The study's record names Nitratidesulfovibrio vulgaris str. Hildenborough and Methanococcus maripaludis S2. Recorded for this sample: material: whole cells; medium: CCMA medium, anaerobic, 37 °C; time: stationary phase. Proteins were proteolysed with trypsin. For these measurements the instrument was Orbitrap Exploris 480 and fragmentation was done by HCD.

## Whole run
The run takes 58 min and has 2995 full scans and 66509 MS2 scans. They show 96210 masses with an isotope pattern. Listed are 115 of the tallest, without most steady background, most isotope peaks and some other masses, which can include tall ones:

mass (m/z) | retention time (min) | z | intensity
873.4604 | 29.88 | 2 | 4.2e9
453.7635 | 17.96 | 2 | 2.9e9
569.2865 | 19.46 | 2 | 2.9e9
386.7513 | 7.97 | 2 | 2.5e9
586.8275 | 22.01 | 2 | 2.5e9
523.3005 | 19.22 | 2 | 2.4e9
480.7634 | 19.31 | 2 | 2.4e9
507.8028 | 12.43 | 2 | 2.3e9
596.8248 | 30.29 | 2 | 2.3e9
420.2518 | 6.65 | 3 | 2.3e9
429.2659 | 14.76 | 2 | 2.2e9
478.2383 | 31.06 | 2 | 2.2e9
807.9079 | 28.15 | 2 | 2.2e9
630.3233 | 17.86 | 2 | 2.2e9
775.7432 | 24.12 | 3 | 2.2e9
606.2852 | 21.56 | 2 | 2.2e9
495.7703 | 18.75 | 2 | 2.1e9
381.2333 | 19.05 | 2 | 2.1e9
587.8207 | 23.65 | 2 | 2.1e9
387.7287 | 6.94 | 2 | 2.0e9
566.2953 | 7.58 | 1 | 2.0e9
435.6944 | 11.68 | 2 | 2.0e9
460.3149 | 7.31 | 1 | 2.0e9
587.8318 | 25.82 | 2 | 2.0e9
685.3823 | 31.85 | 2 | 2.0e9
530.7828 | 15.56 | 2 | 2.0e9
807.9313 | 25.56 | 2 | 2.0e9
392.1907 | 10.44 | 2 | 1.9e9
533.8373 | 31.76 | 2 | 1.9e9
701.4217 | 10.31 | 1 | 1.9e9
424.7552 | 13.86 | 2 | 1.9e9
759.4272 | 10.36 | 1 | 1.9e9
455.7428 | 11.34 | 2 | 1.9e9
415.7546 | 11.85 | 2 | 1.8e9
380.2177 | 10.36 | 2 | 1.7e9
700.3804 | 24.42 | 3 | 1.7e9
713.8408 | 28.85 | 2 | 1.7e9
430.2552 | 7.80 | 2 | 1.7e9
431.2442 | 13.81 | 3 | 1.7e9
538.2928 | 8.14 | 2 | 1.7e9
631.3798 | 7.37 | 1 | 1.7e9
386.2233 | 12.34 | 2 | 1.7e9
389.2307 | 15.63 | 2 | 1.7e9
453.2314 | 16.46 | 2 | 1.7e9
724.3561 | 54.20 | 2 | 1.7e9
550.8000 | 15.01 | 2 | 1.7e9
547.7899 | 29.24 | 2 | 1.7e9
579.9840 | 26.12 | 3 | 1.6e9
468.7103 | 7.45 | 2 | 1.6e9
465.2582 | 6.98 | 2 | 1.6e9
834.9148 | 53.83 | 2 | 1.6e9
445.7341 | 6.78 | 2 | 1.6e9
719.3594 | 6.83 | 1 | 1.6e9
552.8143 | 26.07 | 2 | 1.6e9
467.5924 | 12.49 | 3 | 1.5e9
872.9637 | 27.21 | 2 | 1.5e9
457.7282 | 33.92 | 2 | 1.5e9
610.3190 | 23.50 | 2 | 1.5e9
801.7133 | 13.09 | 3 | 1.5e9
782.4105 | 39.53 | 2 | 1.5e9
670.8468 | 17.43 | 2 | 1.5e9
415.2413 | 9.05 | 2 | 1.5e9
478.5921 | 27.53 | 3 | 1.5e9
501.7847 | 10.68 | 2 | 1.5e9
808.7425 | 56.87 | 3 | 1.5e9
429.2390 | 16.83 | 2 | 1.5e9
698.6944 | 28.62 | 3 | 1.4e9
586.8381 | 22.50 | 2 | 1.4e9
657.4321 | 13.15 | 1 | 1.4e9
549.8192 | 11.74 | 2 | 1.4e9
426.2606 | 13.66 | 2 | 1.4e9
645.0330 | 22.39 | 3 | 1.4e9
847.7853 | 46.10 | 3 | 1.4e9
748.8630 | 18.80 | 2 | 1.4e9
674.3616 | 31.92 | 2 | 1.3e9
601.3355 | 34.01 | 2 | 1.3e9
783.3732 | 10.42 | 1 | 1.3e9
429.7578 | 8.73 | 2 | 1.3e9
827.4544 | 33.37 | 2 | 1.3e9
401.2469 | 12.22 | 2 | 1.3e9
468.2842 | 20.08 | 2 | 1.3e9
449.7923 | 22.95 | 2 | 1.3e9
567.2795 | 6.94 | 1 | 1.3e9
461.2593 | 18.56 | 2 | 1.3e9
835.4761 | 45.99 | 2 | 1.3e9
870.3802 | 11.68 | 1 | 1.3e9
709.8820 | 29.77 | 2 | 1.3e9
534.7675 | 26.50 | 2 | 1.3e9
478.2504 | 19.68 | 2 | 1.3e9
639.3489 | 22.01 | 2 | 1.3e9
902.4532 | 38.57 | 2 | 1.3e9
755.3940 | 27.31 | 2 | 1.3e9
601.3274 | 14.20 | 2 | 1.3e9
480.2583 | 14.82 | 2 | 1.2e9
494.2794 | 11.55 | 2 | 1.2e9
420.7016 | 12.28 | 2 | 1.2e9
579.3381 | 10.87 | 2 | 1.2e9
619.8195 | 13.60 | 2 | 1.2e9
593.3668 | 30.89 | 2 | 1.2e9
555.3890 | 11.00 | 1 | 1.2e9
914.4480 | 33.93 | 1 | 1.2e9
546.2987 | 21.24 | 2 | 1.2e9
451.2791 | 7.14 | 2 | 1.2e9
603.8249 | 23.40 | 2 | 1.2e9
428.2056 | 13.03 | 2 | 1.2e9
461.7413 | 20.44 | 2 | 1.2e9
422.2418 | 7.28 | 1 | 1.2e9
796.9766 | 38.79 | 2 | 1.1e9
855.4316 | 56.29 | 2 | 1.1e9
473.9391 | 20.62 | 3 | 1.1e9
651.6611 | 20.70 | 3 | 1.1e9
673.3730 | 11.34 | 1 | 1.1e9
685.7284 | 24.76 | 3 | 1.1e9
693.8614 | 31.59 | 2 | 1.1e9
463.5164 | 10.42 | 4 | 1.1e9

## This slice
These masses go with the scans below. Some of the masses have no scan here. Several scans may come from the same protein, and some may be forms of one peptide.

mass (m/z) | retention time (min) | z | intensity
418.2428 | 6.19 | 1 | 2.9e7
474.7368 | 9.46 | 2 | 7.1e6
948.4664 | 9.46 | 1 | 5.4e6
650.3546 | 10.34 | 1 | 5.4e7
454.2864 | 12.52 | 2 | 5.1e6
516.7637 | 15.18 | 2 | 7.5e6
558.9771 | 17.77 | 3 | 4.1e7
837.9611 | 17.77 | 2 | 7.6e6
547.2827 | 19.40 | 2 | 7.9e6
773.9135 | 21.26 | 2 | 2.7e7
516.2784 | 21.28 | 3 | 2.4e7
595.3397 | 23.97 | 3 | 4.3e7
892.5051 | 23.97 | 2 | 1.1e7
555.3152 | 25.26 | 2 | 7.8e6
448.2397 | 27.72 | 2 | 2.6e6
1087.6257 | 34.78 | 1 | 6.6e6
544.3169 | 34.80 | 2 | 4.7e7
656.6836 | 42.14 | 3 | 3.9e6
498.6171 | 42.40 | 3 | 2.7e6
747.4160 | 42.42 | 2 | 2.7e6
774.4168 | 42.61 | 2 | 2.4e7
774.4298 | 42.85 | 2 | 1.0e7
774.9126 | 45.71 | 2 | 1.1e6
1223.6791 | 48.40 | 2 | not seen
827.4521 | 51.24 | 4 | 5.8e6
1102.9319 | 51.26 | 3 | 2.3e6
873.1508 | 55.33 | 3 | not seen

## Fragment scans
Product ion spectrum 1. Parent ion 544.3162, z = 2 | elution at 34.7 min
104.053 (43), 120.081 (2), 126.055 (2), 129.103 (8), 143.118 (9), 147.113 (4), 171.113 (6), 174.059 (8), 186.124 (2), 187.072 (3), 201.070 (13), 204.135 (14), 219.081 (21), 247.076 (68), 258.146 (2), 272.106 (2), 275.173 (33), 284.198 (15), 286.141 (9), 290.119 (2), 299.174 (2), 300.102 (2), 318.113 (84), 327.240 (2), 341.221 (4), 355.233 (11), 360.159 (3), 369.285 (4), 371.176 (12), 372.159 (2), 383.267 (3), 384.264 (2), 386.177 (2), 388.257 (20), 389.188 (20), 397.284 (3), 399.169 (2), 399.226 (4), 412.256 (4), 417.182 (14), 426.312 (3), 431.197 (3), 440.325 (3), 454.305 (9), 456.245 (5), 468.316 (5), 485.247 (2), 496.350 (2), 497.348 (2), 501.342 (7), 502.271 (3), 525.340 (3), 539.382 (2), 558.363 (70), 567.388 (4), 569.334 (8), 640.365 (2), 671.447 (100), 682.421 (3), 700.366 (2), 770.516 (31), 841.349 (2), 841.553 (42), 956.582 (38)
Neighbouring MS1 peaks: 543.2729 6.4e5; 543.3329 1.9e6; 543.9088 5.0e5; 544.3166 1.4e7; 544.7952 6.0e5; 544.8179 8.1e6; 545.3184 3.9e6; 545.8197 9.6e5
Peak annotations: y1 (147.113); y2 (204.135); y3 (275.173); y4 (388.257); y5 (501.342); y6 (558.363); y7 (671.447); y8 (770.516); y9 (841.553); y10 (956.582); b2 (247.076); b3 (318.113); b4 (417.182); b7 (700.366); y1-H2O (129.103); y2-H2O (186.124); y3-NH3 (258.146); b3-H2O (300.102); b4-H2O (399.169); a2 (219.081); a3 (290.119); a4 (389.188); int. AV-CO (143.118); int. AV (171.113); int. DA (187.072); int. AVL (284.198); int. DAV (286.141); int. AVLG (341.221); int. GLIA (355.233); int. VLGL (383.267); int. LGLI (397.284); int. DAVL (399.226); imm M (104.053)
Shortlist:
#1 MDAVLGLIAGK (very strong, 99%)

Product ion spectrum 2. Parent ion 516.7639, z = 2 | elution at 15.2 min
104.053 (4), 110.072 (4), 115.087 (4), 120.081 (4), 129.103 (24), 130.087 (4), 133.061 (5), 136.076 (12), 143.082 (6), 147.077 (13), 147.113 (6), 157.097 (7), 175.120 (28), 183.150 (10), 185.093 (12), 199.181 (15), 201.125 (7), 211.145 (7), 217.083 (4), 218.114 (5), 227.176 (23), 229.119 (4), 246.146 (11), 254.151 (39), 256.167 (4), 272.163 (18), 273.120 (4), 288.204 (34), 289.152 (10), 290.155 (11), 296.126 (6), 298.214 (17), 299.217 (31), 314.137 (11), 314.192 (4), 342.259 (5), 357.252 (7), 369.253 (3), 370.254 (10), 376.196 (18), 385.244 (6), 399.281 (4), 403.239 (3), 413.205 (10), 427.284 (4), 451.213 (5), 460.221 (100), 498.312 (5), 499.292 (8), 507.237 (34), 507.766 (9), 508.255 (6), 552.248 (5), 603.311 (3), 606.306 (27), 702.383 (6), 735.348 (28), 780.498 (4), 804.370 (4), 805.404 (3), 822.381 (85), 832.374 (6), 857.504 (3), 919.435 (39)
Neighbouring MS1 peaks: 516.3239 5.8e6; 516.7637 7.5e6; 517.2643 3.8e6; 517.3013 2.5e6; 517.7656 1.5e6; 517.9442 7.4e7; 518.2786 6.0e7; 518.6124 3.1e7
Peak annotations: y1 (175.120); y4 (376.196); y5 (507.237); y6 (606.306); y7 (735.348); y8 (822.381); y9 (919.435); y9²⁺ (460.221); b2 (211.145); y8-H2O (804.370); y9-H2O²⁺ (451.213); a2 (183.150); int. PS-CO (157.097); int. PS (185.093); int. EV-CO (201.125); int. SE (217.083); int. EV (229.119); int. PSE-H2O (296.126); int. PSE (314.137); int. PSEV (413.205); imm M (104.053)
Shortlist:
#1 IPSEVMGGSR (very strong, 99%)

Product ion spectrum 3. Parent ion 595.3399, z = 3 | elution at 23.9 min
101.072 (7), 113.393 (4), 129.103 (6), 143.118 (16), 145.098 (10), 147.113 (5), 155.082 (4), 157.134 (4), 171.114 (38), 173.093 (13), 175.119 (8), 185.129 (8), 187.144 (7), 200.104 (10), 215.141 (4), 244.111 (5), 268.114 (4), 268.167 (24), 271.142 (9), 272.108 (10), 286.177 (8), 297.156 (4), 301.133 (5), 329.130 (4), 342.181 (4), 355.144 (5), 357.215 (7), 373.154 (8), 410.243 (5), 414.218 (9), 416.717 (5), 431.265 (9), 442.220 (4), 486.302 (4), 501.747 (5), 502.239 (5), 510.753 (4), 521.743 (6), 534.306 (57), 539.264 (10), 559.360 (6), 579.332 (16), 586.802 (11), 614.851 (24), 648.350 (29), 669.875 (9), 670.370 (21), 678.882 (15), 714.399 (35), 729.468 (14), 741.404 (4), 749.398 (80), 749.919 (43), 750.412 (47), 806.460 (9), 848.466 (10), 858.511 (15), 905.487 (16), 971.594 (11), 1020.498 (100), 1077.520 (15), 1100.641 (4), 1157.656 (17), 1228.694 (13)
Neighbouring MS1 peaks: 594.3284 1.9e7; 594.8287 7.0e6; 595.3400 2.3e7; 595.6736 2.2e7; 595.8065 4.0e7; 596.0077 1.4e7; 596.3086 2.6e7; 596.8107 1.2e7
Peak annotations: y1 (147.113); y4 (431.265); y5 (559.360); y7 (729.468); y8 (858.511); y9 (971.594); y9²⁺ (486.302); y10 (1100.641); y11 (1157.656); y11²⁺ (579.332); y12 (1228.694); y12²⁺ (614.851); y13²⁺ (678.882); y14²⁺ (714.399); y15²⁺ (749.919); y16²⁺ (806.460); b2 (173.093); b3 (286.177); b4 (357.215); y1-H2O (129.103); y13-H2O²⁺ (669.875); y13-NH3²⁺ (670.370); y15-NH3²⁺ (741.404); y17-NH3²⁺ (848.466); b2-H2O (155.082); b3-H2O (268.167); b5-H2O (410.243); a2 (145.098); int. AAQ (271.142); int. AAQA (342.181); imm Q (101.072)
Shortlist:
#1 ATIAAQAGEIEGLKGQVK (very strong, 99%)

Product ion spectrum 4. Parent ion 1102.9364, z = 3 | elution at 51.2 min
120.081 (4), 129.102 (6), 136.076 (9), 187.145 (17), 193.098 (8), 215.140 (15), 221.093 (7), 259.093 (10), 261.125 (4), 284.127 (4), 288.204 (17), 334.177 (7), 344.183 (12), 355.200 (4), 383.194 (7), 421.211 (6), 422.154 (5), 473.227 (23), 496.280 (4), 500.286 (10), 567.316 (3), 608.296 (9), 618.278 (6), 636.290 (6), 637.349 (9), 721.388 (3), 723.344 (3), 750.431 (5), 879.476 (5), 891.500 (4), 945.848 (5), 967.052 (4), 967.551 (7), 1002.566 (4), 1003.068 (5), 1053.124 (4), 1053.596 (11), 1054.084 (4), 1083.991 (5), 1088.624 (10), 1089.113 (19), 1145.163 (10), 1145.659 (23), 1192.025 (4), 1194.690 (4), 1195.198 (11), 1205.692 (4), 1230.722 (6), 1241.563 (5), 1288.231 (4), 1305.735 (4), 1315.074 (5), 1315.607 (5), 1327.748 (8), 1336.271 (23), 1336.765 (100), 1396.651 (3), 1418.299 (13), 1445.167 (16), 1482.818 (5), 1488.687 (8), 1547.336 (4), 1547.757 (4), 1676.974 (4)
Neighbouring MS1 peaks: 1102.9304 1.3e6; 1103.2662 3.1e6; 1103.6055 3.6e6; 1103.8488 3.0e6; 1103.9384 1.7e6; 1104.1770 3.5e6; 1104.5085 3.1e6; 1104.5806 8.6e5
Peak annotations: y2 (288.204); y4 (500.286); y5 (637.349); y6 (750.431); y7 (879.476); y11 (1305.735); y18²⁺ (967.052); y19²⁺ (1002.566); y21²⁺ (1088.624); y22²⁺ (1145.163); y23²⁺ (1194.690); b2 (215.140); b3 (344.183); b4 (473.227); b5 (636.290); y26-NH3²⁺ (1327.748); b5-H2O (618.278); a2 (187.145); a5 (608.296); int. PDA (284.127); int. PDAV (383.194); int. PDAVI (496.280); int. PDAVIA (567.316); imm Y (136.076); y18²⁺ M+1 (967.551); y19²⁺ M+1 (1003.068); y22²⁺ M+1 (1145.659)
Shortlist:
#1 TLEEYPDAVIATAGTVGTVIANKLEIHPDIR (very strong, 99%)

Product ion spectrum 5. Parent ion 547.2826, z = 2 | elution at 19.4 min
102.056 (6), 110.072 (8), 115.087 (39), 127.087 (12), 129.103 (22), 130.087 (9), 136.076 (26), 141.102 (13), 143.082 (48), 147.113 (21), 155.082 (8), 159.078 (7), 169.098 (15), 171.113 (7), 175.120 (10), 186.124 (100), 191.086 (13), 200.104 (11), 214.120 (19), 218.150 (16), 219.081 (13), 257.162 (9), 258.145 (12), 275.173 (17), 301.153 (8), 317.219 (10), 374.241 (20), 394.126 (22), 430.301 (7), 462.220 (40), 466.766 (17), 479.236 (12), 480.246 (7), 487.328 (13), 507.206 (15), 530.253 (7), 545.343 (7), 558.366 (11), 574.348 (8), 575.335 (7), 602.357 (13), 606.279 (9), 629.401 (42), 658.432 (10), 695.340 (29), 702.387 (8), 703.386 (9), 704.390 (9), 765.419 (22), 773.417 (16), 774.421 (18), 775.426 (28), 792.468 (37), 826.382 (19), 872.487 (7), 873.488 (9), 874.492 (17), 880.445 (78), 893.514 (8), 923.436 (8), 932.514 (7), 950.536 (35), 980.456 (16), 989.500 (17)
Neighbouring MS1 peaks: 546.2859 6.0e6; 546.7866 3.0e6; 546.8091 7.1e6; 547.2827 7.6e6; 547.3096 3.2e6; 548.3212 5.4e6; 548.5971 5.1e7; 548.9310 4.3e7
Peak annotations: y1 (147.113); y2 (275.173); y3 (374.241); y4 (487.328); y5 (602.357); y6 (765.419); y7 (880.445); b2 (214.120); y1-H2O (129.103); y1-NH3 (130.087); y2-H2O (257.162); y2-NH3 (258.145); a2 (186.124); a3 (301.153); int. DYD (394.126); imm Y (136.076)
Shortlist:
#1 NVDYDIVQK (very strong, 99%)
Likely also present: AAGTYAQLVAK, 2+, precursor 546.81. Ions: b2 (143.082); b3 (200.104); y2 (218.150); y3 (317.219); y5 (558.366); y6 (629.401); y7 (792.468); y8 (893.514); y9 (950.536)

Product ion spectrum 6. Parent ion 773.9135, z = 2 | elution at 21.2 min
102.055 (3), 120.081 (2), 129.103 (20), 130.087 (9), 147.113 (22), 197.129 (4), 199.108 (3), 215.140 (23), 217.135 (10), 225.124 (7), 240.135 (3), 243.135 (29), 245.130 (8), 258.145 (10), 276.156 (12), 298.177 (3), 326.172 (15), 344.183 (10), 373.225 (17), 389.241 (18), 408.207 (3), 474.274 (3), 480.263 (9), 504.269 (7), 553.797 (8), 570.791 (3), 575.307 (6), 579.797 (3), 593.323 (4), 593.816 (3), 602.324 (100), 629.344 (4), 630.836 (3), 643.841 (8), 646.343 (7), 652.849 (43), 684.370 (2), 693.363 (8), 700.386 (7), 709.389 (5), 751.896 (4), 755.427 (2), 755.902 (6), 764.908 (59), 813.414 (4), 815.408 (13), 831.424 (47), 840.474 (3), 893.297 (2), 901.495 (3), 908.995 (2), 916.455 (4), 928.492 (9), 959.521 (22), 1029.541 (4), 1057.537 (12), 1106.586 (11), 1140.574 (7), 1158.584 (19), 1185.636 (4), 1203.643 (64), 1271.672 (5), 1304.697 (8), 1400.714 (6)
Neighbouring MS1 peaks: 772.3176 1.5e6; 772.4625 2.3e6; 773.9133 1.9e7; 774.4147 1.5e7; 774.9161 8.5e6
Peak annotations: y1 (147.113); y2 (276.156); y3 (389.241); y4 (504.269); y5 (575.307); y6 (646.343); y8 (831.424); y9 (959.521); y9²⁺ (480.263); y10 (1106.586); y10²⁺ (553.797); y11 (1203.643); y11²⁺ (602.324); y12 (1304.697); y12²⁺ (652.849); y13²⁺ (709.389); b2 (243.135); b3 (344.183); b11 (1158.584); b11²⁺ (579.797); b12 (1271.672); b13 (1400.714); y1-H2O (129.103); y1-NH3 (130.087); y2-H2O (258.145); y8-H2O (813.414); y11-H2O (1185.636); y11-H2O²⁺ (593.323); y11-NH3²⁺ (593.816); y12-H2O²⁺ (643.841); y13-H2O²⁺ (700.386); b2-H2O (225.124); b3-H2O (326.172); b11-H2O (1140.574); b11-H2O²⁺ (570.791); a1 (102.055); a2 (215.140); parent-H2O²⁺ (764.908); int. TP (199.108); int. PF-CO (217.135); int. PF (245.130); int. PFK (373.225); int. TPFK (474.274); int. PFKGQA (629.344); imm F (120.081)
Shortlist:
#1 ELTPFKGQAADLEK (very strong, 99%)

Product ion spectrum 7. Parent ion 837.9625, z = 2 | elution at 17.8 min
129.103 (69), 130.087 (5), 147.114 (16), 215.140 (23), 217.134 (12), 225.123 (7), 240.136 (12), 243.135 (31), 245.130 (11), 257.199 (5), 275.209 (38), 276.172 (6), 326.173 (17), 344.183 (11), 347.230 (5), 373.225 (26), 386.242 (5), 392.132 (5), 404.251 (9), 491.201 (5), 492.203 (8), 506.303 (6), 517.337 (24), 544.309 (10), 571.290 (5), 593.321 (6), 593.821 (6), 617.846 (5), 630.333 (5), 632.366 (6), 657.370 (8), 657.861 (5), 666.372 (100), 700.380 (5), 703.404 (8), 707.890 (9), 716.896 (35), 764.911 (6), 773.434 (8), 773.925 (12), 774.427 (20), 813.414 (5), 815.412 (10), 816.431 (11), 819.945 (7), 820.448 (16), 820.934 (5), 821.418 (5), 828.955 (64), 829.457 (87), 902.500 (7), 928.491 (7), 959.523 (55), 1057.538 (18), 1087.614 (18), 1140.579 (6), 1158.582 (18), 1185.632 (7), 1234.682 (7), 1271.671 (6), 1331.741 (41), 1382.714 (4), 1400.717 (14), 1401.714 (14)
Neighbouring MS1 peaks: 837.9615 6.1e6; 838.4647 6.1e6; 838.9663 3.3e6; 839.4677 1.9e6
Against scan 6, the neutral mass is about 128.10 Da heavier. The peaks in common include that scan's b2, b3, b11, b12, b13 and y1. Moved by the same mass: scan 6's y2 to 404.251 (y3 here), y3 to 517.337 (y4 here), y4 to 632.366 (y5 here), y5 to 703.404 (y6 here), y8 to 959.523 (y9 here).
Peak annotations: y1 (147.114); y2 (275.209); y3 (404.251); y4 (517.337); y5 (632.366); y6 (703.404); y8 (902.500); y9 (959.523); y10 (1087.614); y10²⁺ (544.309); y11 (1234.682); y11²⁺ (617.846); y12 (1331.741); y12²⁺ (666.372); y13²⁺ (716.896); b2 (243.135); b3 (344.183); b11 (1158.582); b12 (1271.671); b13 (1400.717); b14²⁺ (764.911); y1-H2O (129.103); y1-NH3 (130.087); y2-H2O (257.199); y3-H2O (386.242); y12-H2O²⁺ (657.370); y12-NH3²⁺ (657.861); y13-H2O²⁺ (707.890); b2-H2O (225.123); b3-H2O (326.173); b11-H2O (1140.579); b11-NH3²⁺ (571.290); b13-H2O (1382.714); a2 (215.140); parent-H2O²⁺ (828.955); parent-NH3²⁺ (829.457); int. PF-CO (217.134); int. PF (245.130); int. FK (276.172); int. PFK (373.225); b13 M+1 (1401.714)
Shortlist:
#1 ELTPFKGQAADLEKK (very strong, 99%)

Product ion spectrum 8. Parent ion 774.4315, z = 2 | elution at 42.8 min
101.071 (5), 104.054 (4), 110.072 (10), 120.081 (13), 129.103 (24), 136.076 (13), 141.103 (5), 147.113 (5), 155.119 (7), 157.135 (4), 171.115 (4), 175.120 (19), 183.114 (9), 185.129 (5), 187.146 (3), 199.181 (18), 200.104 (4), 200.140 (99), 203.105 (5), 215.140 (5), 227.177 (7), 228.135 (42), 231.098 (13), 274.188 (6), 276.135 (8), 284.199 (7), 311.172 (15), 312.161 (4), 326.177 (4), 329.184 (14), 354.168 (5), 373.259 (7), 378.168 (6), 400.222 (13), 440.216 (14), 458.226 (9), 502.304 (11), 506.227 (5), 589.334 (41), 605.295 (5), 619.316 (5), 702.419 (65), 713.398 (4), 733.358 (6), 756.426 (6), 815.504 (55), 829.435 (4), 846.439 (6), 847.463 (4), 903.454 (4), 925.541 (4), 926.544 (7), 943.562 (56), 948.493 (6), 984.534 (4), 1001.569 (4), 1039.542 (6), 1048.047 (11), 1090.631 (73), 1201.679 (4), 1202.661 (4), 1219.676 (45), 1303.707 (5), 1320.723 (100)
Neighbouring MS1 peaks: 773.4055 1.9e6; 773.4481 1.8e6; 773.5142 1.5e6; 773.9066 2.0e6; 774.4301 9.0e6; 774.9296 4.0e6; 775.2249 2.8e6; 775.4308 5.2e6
Peak annotations: y1 (175.120); y2 (274.188); y3 (373.259); y4 (502.304); y5 (589.334); y6 (702.419); y7 (815.504); y8 (943.562); y9 (1090.631); y10 (1219.676); y11 (1320.723); b2 (228.135); b3 (329.184); b4 (458.226); b5 (605.295); b6 (733.358); b7 (846.439); y8-NH3 (926.544); y11-NH3 (1303.707); b3-H2O (311.172); b3-NH3 (312.161); b4-H2O (440.216); a2 (200.140); int. IT-CO (187.146); int. IL-CO (199.181); int. TE-CO (203.105); int. IT (215.140); int. IL (227.177); int. TE (231.098); int. FQ (276.135); int. TEF (378.168); int. TEFQ (506.227); imm Q (101.071); imm F (120.081)
Shortlist:
#1 NITEFQILSEVVR (very strong, 99%)

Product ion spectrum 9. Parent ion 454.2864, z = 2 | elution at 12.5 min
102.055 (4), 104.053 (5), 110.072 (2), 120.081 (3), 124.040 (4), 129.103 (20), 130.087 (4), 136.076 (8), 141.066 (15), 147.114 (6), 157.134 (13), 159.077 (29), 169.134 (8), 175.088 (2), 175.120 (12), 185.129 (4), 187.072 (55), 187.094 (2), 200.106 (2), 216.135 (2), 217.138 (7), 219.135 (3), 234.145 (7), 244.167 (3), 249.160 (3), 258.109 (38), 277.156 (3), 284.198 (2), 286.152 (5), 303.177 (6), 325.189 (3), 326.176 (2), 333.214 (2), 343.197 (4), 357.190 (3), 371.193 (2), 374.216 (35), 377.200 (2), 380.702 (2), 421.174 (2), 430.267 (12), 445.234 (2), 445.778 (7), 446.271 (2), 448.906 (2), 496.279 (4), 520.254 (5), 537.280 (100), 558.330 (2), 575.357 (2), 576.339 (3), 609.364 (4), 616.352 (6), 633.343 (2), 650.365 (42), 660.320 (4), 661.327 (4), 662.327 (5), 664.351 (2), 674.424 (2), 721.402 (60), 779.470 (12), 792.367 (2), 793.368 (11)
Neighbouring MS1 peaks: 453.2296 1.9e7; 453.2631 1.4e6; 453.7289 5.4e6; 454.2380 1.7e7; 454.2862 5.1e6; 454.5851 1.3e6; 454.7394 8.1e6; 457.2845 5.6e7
Peak annotations: y1 (147.114); y2 (234.145); y3 (333.214); y4 (496.279); y5 (609.364); y7 (779.470); b5 (575.357); b6 (674.424); y1-H2O (129.103); y1-NH3 (130.087); y2-H2O (216.135); b5-NH3 (558.330); imm Y (136.076)
Shortlist:
#1 KGIIYVSK (strong, 90%)
Likely also present: GEALYAQR, 2+, precursor 454.24. Ions: y1 (175.120); b2 (187.072); b3 (258.109); y2 (303.177); b4 (371.193); y3 (374.216); y4 (537.280); y5 (650.365); y6 (721.402)

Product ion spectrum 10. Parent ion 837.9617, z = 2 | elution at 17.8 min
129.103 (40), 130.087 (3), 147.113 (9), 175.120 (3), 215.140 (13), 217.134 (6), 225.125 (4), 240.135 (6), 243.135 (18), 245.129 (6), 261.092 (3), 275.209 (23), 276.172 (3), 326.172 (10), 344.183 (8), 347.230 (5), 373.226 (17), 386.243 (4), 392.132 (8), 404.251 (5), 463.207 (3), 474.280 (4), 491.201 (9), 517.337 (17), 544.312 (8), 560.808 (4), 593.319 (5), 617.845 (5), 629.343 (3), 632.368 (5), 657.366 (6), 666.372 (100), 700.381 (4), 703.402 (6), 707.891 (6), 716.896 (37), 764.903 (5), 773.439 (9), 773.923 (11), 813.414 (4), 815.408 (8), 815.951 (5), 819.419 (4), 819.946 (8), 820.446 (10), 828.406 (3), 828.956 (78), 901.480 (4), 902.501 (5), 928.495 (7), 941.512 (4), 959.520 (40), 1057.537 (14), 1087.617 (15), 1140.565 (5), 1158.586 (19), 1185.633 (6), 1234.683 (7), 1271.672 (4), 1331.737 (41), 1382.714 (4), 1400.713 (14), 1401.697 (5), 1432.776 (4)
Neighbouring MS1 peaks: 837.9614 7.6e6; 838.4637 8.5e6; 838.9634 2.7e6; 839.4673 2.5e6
Same precursor as scan 7 and at about the same time. Shared peaks include scan 7's y9, y10, y10²⁺, y11, y11²⁺, y12, y12²⁺ and y13²⁺.
Peak annotations: y1 (147.113); y2 (275.209); y3 (404.251); y4 (517.337); y5 (632.368); y6 (703.402); y8 (902.501); y9 (959.520); y10 (1087.617); y10²⁺ (544.312); y11 (1234.683); y11²⁺ (617.845); y12 (1331.737); y12²⁺ (666.372); y13 (1432.776); y13²⁺ (716.896); y14²⁺ (773.439); b2 (243.135); b3 (344.183); b8 (901.480); b11 (1158.586); b12 (1271.672); b13 (1400.713); b14²⁺ (764.903); y1-H2O (129.103); y1-NH3 (130.087); y3-H2O (386.243); y9-H2O (941.512); y12-H2O²⁺ (657.366); y13-H2O²⁺ (707.891); b2-H2O (225.125); b3-H2O (326.172); b11-H2O (1140.565); a2 (215.140); parent-H2O²⁺ (828.956); int. PF-CO (217.134); int. PF (245.129); int. FK (276.172); int. PFK (373.226); int. PFKGQA (629.343)
Shortlist:
#1 ELTPFKGQAADLEKK (very strong, 99%)

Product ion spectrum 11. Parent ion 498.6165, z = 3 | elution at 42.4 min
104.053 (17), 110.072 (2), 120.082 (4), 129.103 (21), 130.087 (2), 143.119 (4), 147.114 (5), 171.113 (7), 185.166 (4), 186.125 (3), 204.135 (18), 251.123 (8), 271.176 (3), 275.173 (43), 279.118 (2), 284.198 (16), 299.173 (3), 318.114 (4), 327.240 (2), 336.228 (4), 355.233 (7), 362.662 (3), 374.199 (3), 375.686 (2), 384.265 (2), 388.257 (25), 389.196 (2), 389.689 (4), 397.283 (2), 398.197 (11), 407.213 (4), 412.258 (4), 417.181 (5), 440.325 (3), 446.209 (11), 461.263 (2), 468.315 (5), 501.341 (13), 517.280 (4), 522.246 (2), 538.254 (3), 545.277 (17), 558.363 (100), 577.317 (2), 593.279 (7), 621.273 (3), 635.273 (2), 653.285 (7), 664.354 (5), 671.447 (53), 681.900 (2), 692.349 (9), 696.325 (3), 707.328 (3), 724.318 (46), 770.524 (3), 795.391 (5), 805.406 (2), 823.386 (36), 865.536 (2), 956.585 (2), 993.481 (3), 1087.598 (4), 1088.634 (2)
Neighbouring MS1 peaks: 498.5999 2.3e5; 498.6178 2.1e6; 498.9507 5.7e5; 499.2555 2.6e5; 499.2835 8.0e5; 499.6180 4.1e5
Relative to scan 1, the neutral mass is about 406.21 Da heavier. The peaks in common include scan 1's y2, y3, y4, y5, y6, y7, y8 and y10. Moved by the same mass: scan 1's b2 to 653.285 (b5 here), b3 to 724.318 (b6 here), b4 to 823.386 (b7 here).
Peak annotations: y1 (147.114); y2 (204.135); y3 (275.173); y4 (388.257); y5 (501.341); y6 (558.363); y7 (671.447); y7²⁺ (336.228); y8 (770.524); y10 (956.585); y13²⁺ (681.900); b2 (279.118); b3 (407.213); b4 (538.254); b5 (653.285); b6 (724.318); b6²⁺ (362.662); b7 (823.386); y1-H2O (129.103); y1-NH3 (130.087); y2-H2O (186.125); b5-H2O (635.273); b10-NH3²⁺ (545.277); a2 (251.123); a6 (696.325); a7 (795.391); int. AV-CO (143.119); int. AV (171.113); int. AVL (284.198); int. MDA (318.114); int. GLIA (355.233); int. LGLI (397.283); int. MDAV (417.181); int. KMDA (446.209); imm M (104.053); imm F (120.082)
Shortlist:
#1 MFKMDAVLGLIAGK (very strong, 99%)

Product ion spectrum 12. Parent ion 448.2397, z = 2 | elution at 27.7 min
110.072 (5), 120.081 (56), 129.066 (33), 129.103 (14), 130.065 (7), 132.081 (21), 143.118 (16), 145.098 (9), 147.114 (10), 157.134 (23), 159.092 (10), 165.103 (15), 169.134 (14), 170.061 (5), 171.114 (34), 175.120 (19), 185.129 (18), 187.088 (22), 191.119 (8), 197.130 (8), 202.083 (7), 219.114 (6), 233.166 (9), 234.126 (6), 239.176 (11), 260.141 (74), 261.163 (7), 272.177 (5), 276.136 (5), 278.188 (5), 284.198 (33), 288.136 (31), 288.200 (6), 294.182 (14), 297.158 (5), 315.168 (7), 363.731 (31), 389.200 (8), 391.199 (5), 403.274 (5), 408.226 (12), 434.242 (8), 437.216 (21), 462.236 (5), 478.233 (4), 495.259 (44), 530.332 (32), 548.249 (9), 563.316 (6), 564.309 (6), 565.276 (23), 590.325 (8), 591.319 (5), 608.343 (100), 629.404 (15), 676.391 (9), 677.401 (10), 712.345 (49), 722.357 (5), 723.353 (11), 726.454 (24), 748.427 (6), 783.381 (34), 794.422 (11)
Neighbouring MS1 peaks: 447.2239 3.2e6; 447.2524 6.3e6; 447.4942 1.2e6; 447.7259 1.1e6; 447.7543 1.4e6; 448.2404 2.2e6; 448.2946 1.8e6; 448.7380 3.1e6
Peak annotations: y1 (147.114); y2 (294.182); y3 (408.226); y4 (495.259); y5 (608.343); y6 (794.422); b2 (288.136); y1-H2O (129.103); y3-NH3 (391.199); y4-NH3 (478.233); y5-NH3 (591.319); y6-NH3²⁺ (389.200); a2 (260.141); int. ISN-H2O (297.158); int. ISN (315.168); int. ISNF (462.236); imm F (120.081); imm W (159.092)
Shortlist:
#1 TWISNFK (very strong, 99%)

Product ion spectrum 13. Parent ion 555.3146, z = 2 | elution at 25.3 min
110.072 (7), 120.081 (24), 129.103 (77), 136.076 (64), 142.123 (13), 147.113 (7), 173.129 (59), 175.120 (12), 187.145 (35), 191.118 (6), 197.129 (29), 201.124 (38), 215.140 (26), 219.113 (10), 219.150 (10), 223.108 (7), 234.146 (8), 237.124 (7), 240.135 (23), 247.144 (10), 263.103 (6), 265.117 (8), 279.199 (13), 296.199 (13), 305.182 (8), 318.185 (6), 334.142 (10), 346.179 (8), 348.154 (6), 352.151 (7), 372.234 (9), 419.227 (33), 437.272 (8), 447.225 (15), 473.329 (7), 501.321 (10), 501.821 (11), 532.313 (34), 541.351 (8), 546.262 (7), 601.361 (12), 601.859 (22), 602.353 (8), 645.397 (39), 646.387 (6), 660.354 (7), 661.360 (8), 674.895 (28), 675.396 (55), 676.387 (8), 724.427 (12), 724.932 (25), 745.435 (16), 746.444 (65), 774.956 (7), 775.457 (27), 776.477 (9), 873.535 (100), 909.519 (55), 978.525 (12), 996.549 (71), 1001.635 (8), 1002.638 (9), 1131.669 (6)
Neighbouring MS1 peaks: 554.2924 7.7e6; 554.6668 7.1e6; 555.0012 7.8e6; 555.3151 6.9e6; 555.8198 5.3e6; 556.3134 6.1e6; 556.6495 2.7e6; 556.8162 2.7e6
Peak annotations: y1 (147.113); y2 (234.146); y3 (305.182); y4 (419.227); y5 (532.313); y6 (645.397); y7 (746.444); y8 (909.519); y9 (996.549); b2 (201.124); y1-H2O (129.103); y9-H2O (978.525); b3-H2O (346.179); b4-H2O (447.225); a2 (173.129); int. SYT-H2O (334.142); int. SYT (352.151); imm Y (136.076)
Shortlist:
#1 ISYTLLNASK (very strong, 99%)

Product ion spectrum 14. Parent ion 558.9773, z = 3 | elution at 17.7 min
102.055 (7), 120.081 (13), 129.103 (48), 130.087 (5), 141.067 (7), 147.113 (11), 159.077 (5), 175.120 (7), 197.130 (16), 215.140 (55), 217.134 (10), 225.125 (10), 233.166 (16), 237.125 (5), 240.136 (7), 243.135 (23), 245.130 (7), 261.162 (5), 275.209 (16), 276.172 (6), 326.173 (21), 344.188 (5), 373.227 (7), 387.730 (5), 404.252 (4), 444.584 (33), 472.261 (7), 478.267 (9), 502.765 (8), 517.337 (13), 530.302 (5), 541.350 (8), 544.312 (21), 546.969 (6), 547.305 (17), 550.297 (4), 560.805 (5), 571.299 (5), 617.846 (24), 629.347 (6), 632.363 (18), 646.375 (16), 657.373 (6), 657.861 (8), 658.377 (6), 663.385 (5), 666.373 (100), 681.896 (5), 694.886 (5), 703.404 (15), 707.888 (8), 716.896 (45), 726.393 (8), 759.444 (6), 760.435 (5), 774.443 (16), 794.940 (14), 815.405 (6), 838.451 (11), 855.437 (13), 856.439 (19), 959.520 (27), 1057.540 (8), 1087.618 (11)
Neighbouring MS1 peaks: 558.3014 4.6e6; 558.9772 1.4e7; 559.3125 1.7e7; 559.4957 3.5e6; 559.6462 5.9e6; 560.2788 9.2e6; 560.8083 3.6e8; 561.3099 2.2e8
The same neutral mass as scan 7, in a different charge state and at about the same time. The peaks in common include scan 7's y5, y6, y9, y10, y10²⁺, y11²⁺, y12²⁺ and y13²⁺.
Peak annotations: y1 (147.113); y2 (275.209); y3 (404.252); y4 (517.337); y5 (632.363); y6 (703.404); y7 (774.443); y9 (959.520); y10 (1087.618); y10²⁺ (544.312); y11²⁺ (617.846); y12²⁺ (666.373); y12³⁺ (444.584); y13²⁺ (716.896); y13³⁺ (478.267); b2 (243.135); y1-H2O (129.103); y1-NH3 (130.087); y12-H2O²⁺ (657.373); y12-NH3²⁺ (657.861); y13-H2O²⁺ (707.888); b2-H2O (225.125); b3-H2O (326.173); a1 (102.055); a2 (215.140); int. PF-CO (217.134); int. PF (245.130); int. FK (276.172); int. PFK (373.227); int. PFKGQA (629.347); imm F (120.081)
Shortlist:
#1 ELTPFKGQAADLEKK (very strong, 99%)

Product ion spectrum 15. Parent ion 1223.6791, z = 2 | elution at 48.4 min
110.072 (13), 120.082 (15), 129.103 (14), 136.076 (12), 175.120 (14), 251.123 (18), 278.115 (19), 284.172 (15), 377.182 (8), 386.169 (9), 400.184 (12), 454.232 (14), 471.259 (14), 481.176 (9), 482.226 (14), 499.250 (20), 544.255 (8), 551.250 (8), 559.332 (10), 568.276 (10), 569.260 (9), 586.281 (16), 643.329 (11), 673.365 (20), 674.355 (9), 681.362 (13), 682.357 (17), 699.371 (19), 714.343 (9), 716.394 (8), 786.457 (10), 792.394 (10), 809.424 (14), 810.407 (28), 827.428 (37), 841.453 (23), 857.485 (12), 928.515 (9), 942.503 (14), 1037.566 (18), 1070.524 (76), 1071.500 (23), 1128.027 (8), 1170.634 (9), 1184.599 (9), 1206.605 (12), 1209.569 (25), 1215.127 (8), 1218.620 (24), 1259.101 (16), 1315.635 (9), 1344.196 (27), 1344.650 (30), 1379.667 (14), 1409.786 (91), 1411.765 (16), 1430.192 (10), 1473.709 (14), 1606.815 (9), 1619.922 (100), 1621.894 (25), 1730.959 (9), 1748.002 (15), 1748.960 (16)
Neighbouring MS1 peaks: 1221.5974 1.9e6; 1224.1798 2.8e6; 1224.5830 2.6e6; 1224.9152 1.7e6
Peak annotations: y1 (175.120); y6 (673.365); y7 (786.457); y8 (857.485); y9 (928.515); y11 (1170.634); y14 (1409.786); y16 (1619.922); y17 (1748.002); b4 (400.184); b5 (499.250); b6 (586.281); b7 (699.371); b8 (827.428); b10 (1037.566); y17-NH3 (1730.959); b5-NH3 (482.226); b6-H2O (568.276); b6-NH3 (569.260); b7-H2O (681.362); b8-H2O (809.424); b8-NH3 (810.407); a5 (471.259); int. GDNV (386.169)
Shortlist:
#1 LGDNVSLQPIPAAELAAINGVLDR (very strong, 99%)

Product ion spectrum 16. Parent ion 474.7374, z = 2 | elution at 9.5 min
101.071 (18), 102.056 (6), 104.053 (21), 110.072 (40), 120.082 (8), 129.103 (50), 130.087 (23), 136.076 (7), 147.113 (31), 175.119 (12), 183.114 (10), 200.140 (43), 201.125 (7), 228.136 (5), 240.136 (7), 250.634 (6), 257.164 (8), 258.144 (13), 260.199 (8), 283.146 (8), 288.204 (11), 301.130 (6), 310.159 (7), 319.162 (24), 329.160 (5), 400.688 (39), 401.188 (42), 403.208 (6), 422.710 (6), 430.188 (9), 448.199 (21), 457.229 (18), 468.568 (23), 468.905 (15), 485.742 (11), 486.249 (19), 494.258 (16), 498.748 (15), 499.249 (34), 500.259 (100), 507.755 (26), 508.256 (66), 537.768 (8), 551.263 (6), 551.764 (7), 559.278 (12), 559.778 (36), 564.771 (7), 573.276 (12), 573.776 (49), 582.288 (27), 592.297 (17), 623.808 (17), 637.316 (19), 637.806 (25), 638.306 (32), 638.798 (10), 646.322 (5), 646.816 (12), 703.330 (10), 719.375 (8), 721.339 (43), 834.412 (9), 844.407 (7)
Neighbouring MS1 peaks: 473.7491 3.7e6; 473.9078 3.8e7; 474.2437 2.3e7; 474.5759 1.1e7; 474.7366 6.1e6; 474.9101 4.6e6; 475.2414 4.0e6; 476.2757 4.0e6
Peak annotations: y1 (147.113); y6 (592.297); y7 (721.339); b2 (228.136); y1-H2O (129.103); y1-NH3 (130.087); y2-NH3 (201.125); y7-H2O (703.330); a2 (200.140); imm E (102.056)
Shortlist:
#1 NIESDATAK (very strong, 99%)
Likely also present: FYHPGNGR, 2+, precursor 474.23. Ions: y1 (175.119); y4 (403.208); b3 (448.199); y5 (500.259); y6 (637.316)

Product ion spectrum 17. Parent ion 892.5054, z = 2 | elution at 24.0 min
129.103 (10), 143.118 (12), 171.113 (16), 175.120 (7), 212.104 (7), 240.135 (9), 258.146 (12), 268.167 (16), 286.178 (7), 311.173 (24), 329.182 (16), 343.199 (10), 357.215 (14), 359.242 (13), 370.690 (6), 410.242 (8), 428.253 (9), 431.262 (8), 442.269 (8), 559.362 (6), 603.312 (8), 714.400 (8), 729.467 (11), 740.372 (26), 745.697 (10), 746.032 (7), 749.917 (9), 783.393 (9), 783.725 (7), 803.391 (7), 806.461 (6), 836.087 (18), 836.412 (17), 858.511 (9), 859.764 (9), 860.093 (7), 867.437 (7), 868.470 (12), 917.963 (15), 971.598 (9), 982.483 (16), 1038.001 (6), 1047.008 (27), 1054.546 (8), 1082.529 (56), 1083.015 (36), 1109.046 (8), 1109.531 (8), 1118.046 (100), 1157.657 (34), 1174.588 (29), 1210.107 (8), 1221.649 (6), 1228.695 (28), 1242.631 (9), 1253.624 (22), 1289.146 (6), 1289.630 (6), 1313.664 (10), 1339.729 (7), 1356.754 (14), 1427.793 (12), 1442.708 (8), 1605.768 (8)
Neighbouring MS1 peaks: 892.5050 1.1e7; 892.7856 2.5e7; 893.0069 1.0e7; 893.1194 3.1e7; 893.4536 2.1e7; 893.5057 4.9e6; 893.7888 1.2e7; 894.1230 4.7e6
Same neutral mass as scan 3, in a different charge state and at about the same time. The peaks in common include scan 3's y7, y8, y9, y11, y12, y14²⁺, y15²⁺ and y16²⁺.
Peak annotations: y4 (431.262); y5 (559.362); y7 (729.467); y8 (858.511); y9 (971.598); y11 (1157.657); y12 (1228.695); y13 (1356.754); y14 (1427.793); y14²⁺ (714.400); y15²⁺ (749.917); y16²⁺ (806.461); b3 (286.178); b4 (357.215); b5 (428.253); y1-H2O (129.103); y13-NH3 (1339.729); b3-H2O (268.167); b5-H2O (410.242)
Shortlist:
#1 ATIAAQAGEIEGLKGQVK (very strong, 99%)
Likely also present: VASAIAAEETKYEASTWKHEDLAR, 3+, precursor 892.79. Ions: b2 (171.113); y1 (175.120); b3 (258.146); b4 (329.182); y3 (359.242); b5 (442.269); y5 (603.312); y6 (740.372); y7 (868.470); y8 (1054.546); y10 (1242.631); y11 (1313.664); y12 (1442.708); y13 (1605.768)

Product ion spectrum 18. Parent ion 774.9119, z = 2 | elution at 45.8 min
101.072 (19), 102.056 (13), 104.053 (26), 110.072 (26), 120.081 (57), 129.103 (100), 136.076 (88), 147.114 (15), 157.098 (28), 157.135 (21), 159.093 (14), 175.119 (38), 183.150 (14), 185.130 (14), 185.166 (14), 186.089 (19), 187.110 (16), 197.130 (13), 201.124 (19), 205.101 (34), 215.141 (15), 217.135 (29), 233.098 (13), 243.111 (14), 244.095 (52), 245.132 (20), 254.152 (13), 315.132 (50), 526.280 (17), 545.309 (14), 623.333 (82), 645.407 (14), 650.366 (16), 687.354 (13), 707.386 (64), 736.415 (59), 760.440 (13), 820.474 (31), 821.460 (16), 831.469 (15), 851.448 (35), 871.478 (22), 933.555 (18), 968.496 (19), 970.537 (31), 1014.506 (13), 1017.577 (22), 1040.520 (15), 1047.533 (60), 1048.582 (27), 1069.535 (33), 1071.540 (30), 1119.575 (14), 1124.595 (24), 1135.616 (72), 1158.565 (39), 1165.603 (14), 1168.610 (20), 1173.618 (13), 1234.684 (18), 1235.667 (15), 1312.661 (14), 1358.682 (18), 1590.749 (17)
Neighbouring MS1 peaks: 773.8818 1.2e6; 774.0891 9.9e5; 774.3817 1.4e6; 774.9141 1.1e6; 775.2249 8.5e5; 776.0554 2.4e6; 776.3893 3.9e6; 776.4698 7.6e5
Peak annotations: y1 (175.119); y5 (650.366); y6 (707.386); y7 (820.474); y8 (933.555); y9 (1048.582); y10 (1135.616); y11 (1234.684); b3 (244.095); b4 (315.132); b12-NH3 (1158.565); imm Q (101.072); imm Y (136.076)
Shortlist:
#1 N(deam)GAAVSDLLGYLAQR (very strong, 98%)

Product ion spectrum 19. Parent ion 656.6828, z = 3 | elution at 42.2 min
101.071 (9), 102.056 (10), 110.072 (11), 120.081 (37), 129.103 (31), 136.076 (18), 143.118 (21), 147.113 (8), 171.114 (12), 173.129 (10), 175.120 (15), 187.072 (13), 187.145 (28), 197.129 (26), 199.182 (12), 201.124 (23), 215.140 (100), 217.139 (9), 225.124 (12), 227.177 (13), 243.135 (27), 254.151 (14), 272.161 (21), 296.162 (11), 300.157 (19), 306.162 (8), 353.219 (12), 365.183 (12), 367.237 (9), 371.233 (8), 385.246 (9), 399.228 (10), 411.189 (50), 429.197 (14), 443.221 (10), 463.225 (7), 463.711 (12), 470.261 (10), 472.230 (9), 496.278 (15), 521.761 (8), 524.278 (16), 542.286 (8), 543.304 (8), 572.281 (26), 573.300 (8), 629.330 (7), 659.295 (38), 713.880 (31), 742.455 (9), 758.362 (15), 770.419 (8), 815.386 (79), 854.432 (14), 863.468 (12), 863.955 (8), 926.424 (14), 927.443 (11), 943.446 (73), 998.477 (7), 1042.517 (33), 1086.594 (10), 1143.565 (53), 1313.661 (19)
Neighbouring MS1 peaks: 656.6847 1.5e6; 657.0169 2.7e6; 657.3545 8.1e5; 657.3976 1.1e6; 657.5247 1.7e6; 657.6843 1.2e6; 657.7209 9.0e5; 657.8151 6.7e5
Peak annotations: y1 (175.120); y2 (306.162); y3 (443.221); y5 (659.295); y6 (758.362); y7 (815.386); y8 (943.446); y8²⁺ (472.230); y9 (1042.517); y9²⁺ (521.761); y10 (1143.565); y10²⁺ (572.281); y12 (1313.661); y13²⁺ (713.880); y14²⁺ (770.419); y16²⁺ (863.468); b2 (243.135); b4 (429.197); b5 (542.286); y8-NH3 (926.424); y8-H2O²⁺ (463.225); y8-NH3²⁺ (463.711); b2-H2O (225.124); b3-H2O (296.162); b4-H2O (411.189); b5-H2O (524.278); a1 (102.056); a2 (215.140); int. LG-CO (143.118); int. LG (171.114); int. TV-CO (173.129); int. AD (187.072); int. IL-CO (199.182); int. TV (201.124); int. IL (227.177); int. GIT-H2O (254.151); int. GIT (272.161); int. IAD (300.157); int. GITV (371.233); int. LGIT (385.246); int. DILG (399.228); imm Q (101.071); imm H (110.072)
Shortlist:
#1 EIADILGITVQGVSEHMR (very strong, 99%)

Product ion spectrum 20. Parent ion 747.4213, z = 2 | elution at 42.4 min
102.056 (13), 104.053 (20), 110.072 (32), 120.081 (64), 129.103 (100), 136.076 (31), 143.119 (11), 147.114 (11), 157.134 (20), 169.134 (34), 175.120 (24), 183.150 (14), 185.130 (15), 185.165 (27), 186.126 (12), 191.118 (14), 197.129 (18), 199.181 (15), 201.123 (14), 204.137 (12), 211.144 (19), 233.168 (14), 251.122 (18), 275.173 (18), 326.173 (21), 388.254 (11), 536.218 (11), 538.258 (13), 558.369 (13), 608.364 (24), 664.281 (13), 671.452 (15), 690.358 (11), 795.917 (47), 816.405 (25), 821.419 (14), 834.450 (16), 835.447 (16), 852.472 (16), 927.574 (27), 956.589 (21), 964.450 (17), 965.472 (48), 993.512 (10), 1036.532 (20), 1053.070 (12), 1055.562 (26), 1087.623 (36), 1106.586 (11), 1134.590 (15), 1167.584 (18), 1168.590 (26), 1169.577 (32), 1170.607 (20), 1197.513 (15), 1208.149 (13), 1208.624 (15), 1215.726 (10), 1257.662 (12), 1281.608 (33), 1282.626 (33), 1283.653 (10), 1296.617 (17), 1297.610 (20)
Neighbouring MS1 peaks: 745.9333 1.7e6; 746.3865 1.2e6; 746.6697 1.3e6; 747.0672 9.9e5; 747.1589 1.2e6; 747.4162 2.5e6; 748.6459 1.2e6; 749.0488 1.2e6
The same neutral mass as scan 11, in a different charge state and at about the same time. The peaks in common include that scan's b4, y1, y2, y3, y6, y7 and y10.
Peak annotations: y1 (147.114); y2 (204.137); y3 (275.173); y6 (558.369); y7 (671.452); y10 (956.589); y11 (1087.623); y12 (1215.726); y12²⁺ (608.364); b4 (538.258); b10 (1106.586); y1-H2O (129.103); y2-H2O (186.126); a2 (251.122); imm M (104.053); imm F (120.081)
Shortlist:
#1 MFKMDAVLGLIAGK (very strong, 99%)

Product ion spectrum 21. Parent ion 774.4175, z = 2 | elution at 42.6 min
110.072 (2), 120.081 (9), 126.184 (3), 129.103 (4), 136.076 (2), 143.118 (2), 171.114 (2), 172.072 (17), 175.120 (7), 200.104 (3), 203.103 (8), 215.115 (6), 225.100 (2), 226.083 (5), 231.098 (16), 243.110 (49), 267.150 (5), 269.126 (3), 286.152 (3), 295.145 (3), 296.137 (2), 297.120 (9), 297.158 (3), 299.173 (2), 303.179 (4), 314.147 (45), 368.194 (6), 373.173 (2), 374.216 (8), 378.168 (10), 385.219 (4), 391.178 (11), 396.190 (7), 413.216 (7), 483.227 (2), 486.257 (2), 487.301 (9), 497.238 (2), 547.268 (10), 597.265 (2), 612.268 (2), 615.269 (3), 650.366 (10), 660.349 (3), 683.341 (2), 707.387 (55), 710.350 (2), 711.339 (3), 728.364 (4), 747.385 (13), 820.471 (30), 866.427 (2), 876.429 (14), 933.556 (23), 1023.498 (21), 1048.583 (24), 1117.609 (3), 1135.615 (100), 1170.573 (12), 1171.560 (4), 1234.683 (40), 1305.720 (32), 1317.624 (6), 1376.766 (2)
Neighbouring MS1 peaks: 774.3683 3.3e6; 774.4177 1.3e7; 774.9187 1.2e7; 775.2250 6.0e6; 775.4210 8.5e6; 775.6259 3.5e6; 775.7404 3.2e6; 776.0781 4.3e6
Against scan 18, the neutral mass is about 0.99 Da lighter. Shared peaks include scan 18's y1, y5, y6, y7, y8, y9, y10 and y11. Moved by the same mass: scan 18's b3 to 243.110, b4 to 314.147.
Peak annotations: y1 (175.120); y2 (303.179); y3 (374.216); y4 (487.301); y5 (650.366); y6 (707.387); y7 (820.471); y8 (933.556); y9 (1048.583); y10 (1135.615); y11 (1234.683); y12 (1305.720); y13 (1376.766); b2 (172.072); b3 (243.110); b4 (314.147); b5 (413.216); b8 (728.364); y2-NH3 (286.152); y10-H2O (1117.609); b3-H2O (225.100); b3-NH3 (226.083); b4-H2O (296.137); b4-NH3 (297.120); b5-NH3 (396.190); b6-NH3 (483.227); b7-H2O (597.265); b8-H2O (710.350); b8-NH3 (711.339); a3 (215.115); a5 (385.219); int. AV-CO (143.118); int. AV (171.114); int. AQ (200.104); int. GAAV (299.173); int. AVSD (373.173); imm Y (136.076)
Shortlist:
#1 NGAAVSDLLGYLAQR (very strong, 99%)

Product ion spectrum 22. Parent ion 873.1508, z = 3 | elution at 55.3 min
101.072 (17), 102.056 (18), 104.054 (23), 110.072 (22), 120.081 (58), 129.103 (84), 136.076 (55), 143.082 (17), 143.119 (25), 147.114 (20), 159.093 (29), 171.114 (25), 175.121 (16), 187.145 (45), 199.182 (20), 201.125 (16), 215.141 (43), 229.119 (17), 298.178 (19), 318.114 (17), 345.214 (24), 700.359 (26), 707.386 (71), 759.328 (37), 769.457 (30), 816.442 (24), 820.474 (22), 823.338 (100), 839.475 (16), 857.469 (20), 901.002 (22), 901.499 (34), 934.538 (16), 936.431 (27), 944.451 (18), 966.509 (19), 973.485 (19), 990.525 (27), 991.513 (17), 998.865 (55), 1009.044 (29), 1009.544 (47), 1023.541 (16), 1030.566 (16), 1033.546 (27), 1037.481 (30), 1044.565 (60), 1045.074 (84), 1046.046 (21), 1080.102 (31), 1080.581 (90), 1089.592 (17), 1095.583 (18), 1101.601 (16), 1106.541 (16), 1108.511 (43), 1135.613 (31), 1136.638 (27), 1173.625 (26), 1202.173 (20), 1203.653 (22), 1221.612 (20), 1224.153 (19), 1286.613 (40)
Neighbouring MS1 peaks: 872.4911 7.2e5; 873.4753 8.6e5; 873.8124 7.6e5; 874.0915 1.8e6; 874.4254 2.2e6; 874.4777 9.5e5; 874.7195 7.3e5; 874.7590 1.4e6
Compared with scan 18, this peptide measures about 1068.62 Da heavier. Recurring here: scan 18's y1, y6, y7 and y10.
Peak annotations: y1 (175.121); y6 (707.386); y7 (820.474); y10 (1135.613); y21²⁺ (1044.565); b3 (318.114); b7 (700.359); y9-H2O (1030.566); imm Q (101.072); imm M (104.054); imm Y (136.076); y21²⁺ M+1 (1045.074)
Shortlist:
#1 MDAVLGLIAGKN(deam)GAAVSDLLGYLAQR (weak, 55%)
#2 MDAVLGLIAGKNGAAVSDLLGYLAQR with an M+1 precursor (very weak, 25%)
#3 something unlisted (very weak, 20%)

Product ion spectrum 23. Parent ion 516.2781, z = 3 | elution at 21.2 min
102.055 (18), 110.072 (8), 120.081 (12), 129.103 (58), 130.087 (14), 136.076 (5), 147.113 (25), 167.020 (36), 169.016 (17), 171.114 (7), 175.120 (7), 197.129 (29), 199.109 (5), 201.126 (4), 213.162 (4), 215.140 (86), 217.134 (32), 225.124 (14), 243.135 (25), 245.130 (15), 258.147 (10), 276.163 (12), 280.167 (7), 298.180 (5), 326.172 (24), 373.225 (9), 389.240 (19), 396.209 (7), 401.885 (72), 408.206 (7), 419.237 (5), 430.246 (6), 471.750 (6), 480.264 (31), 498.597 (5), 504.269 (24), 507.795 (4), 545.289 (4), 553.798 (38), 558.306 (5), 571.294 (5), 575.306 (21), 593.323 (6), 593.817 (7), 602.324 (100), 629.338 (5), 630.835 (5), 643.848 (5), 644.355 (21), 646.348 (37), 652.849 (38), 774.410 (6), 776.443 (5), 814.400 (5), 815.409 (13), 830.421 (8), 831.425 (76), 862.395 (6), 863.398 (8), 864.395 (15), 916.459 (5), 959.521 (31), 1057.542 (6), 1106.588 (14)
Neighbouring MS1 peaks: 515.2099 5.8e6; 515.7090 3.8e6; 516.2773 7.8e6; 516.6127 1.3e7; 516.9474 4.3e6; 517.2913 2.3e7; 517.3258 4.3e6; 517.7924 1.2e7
Same neutral mass as scan 6, in a different charge state and at about the same time. Shared peaks include scan 6's y6, y8, y9, y9²⁺, y10, y10²⁺, y11²⁺ and y12²⁺.
Peak annotations: y1 (147.113); y3 (389.240); y4 (504.269); y5 (575.306); y6 (646.348); y7 (774.410); y8 (831.425); y9 (959.521); y9²⁺ (480.264); y10 (1106.588); y10²⁺ (553.798); y11²⁺ (602.324); y11³⁺ (401.885); y12²⁺ (652.849); b2 (243.135); y1-H2O (129.103); y1-NH3 (130.087); y2-H2O (258.147); y8-NH3 (814.400); y9-NH3²⁺ (471.750); y10-NH3²⁺ (545.289); y11-H2O²⁺ (593.323); y11-NH3²⁺ (593.817); y12-H2O²⁺ (643.848); b2-H2O (225.124); b3-H2O (326.172); a1 (102.055); a2 (215.140); int. TP-CO (171.114); int. TP (199.109); int. PF-CO (217.134); int. PF (245.130); int. PFK (373.225); int. PFKG (430.246); int. PFKGQ (558.306); imm F (120.081)
Shortlist:
#1 ELTPFKGQAADLEK (very strong, 99%)

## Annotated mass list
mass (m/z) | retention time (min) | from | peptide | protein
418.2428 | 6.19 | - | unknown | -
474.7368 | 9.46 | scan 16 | NIESDATAK | Conserved hypothetical archaeal protein (Q6LYD9)
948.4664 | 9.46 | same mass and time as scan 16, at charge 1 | NIESDATAK | Conserved hypothetical archaeal protein (Q6LYD9)
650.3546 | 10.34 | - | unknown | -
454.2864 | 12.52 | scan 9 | KGIIYVSK | Conserved hypothetical archaeal protein (Q6LYD9)
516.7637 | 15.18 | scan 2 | IPSEVMGGSR | Conserved hypothetical archaeal protein (Q6LYD9)
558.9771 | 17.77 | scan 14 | ELTPFKGQAADLEKK | Uncharacterized protein (Q72DS8)
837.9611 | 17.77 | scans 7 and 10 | ELTPFKGQAADLEKK | Uncharacterized protein (Q72DS8)
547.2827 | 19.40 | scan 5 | NVDYDIVQK | Conserved hypothetical archaeal protein (Q6LYD9)
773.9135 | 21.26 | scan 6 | ELTPFKGQAADLEK | Uncharacterized protein (Q72DS8)
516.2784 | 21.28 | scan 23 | ELTPFKGQAADLEK | Uncharacterized protein (Q72DS8)
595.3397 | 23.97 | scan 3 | ATIAAQAGEIEGLKGQVK | Uncharacterized protein (Q72DS8)
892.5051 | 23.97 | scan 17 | ATIAAQAGEIEGLKGQVK | Uncharacterized protein (Q72DS8)
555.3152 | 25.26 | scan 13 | ISYTLLNASK | Conserved hypothetical archaeal protein (Q6LYD9)
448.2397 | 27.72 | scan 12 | TWISNFK | Conserved hypothetical archaeal protein (Q6LYD9)
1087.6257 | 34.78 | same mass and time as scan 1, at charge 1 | MDAVLGLIAGK | Uncharacterized protein (Q72DS8)
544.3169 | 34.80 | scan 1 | MDAVLGLIAGK | Uncharacterized protein (Q72DS8)
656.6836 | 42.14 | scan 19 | EIADILGITVQGVSEHMR | Conserved hypothetical archaeal protein (Q6LYD9)
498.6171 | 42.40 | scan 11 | MFKMDAVLGLIAGK | Uncharacterized protein (Q72DS8)
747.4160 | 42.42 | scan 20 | MFKMDAVLGLIAGK | Uncharacterized protein (Q72DS8)
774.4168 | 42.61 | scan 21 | NGAAVSDLLGYLAQR | Uncharacterized protein (Q72DS8)
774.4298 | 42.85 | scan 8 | NITEFQILSEVVR | Conserved hypothetical archaeal protein (Q6LYD9)
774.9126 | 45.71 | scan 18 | N(deam)GAAVSDLLGYLAQR | Uncharacterized protein (Q72DS8)
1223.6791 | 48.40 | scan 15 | LGDNVSLQPIPAAELAAINGVLDR | Uncharacterized protein (Q72DS8)
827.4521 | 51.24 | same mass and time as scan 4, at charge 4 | TLEEYPDAVIATAGTVGTVIANKLEIHPDIR | Conserved hypothetical archaeal protein (Q6LYD9)
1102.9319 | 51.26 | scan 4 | TLEEYPDAVIATAGTVGTVIANKLEIHPDIR | Conserved hypothetical archaeal protein (Q6LYD9)
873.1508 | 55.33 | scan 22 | MDAVLGLIAGKN(deam)GAAVSDLLGYLAQR (uncertain) | Uncharacterized protein (Q72DS8), if the peptide is right

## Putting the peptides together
- Scans 1, 3, 6, 7, 10, 11, 14, 15, 17, 18, 20, 21 and 23: 7 peptides of Uncharacterized protein (DVU_0851, Q72DS8, Nitratidesulfovibrio vulgaris). These scans cover residues 8-36, 83-106 and 112-144 of its 248 residues. Scan 22 may belong here too.
- Scans 2, 4, 5, 8, 9, 12, 13, 16 and 19: 9 peptides of Conserved hypothetical archaeal protein (MMP1052, Q6LYD9, Methanococcus maripaludis). These scans cover residues 5-17, 26-43, 71-77, 114-130, 162-211 and 249-258 of its 264 residues.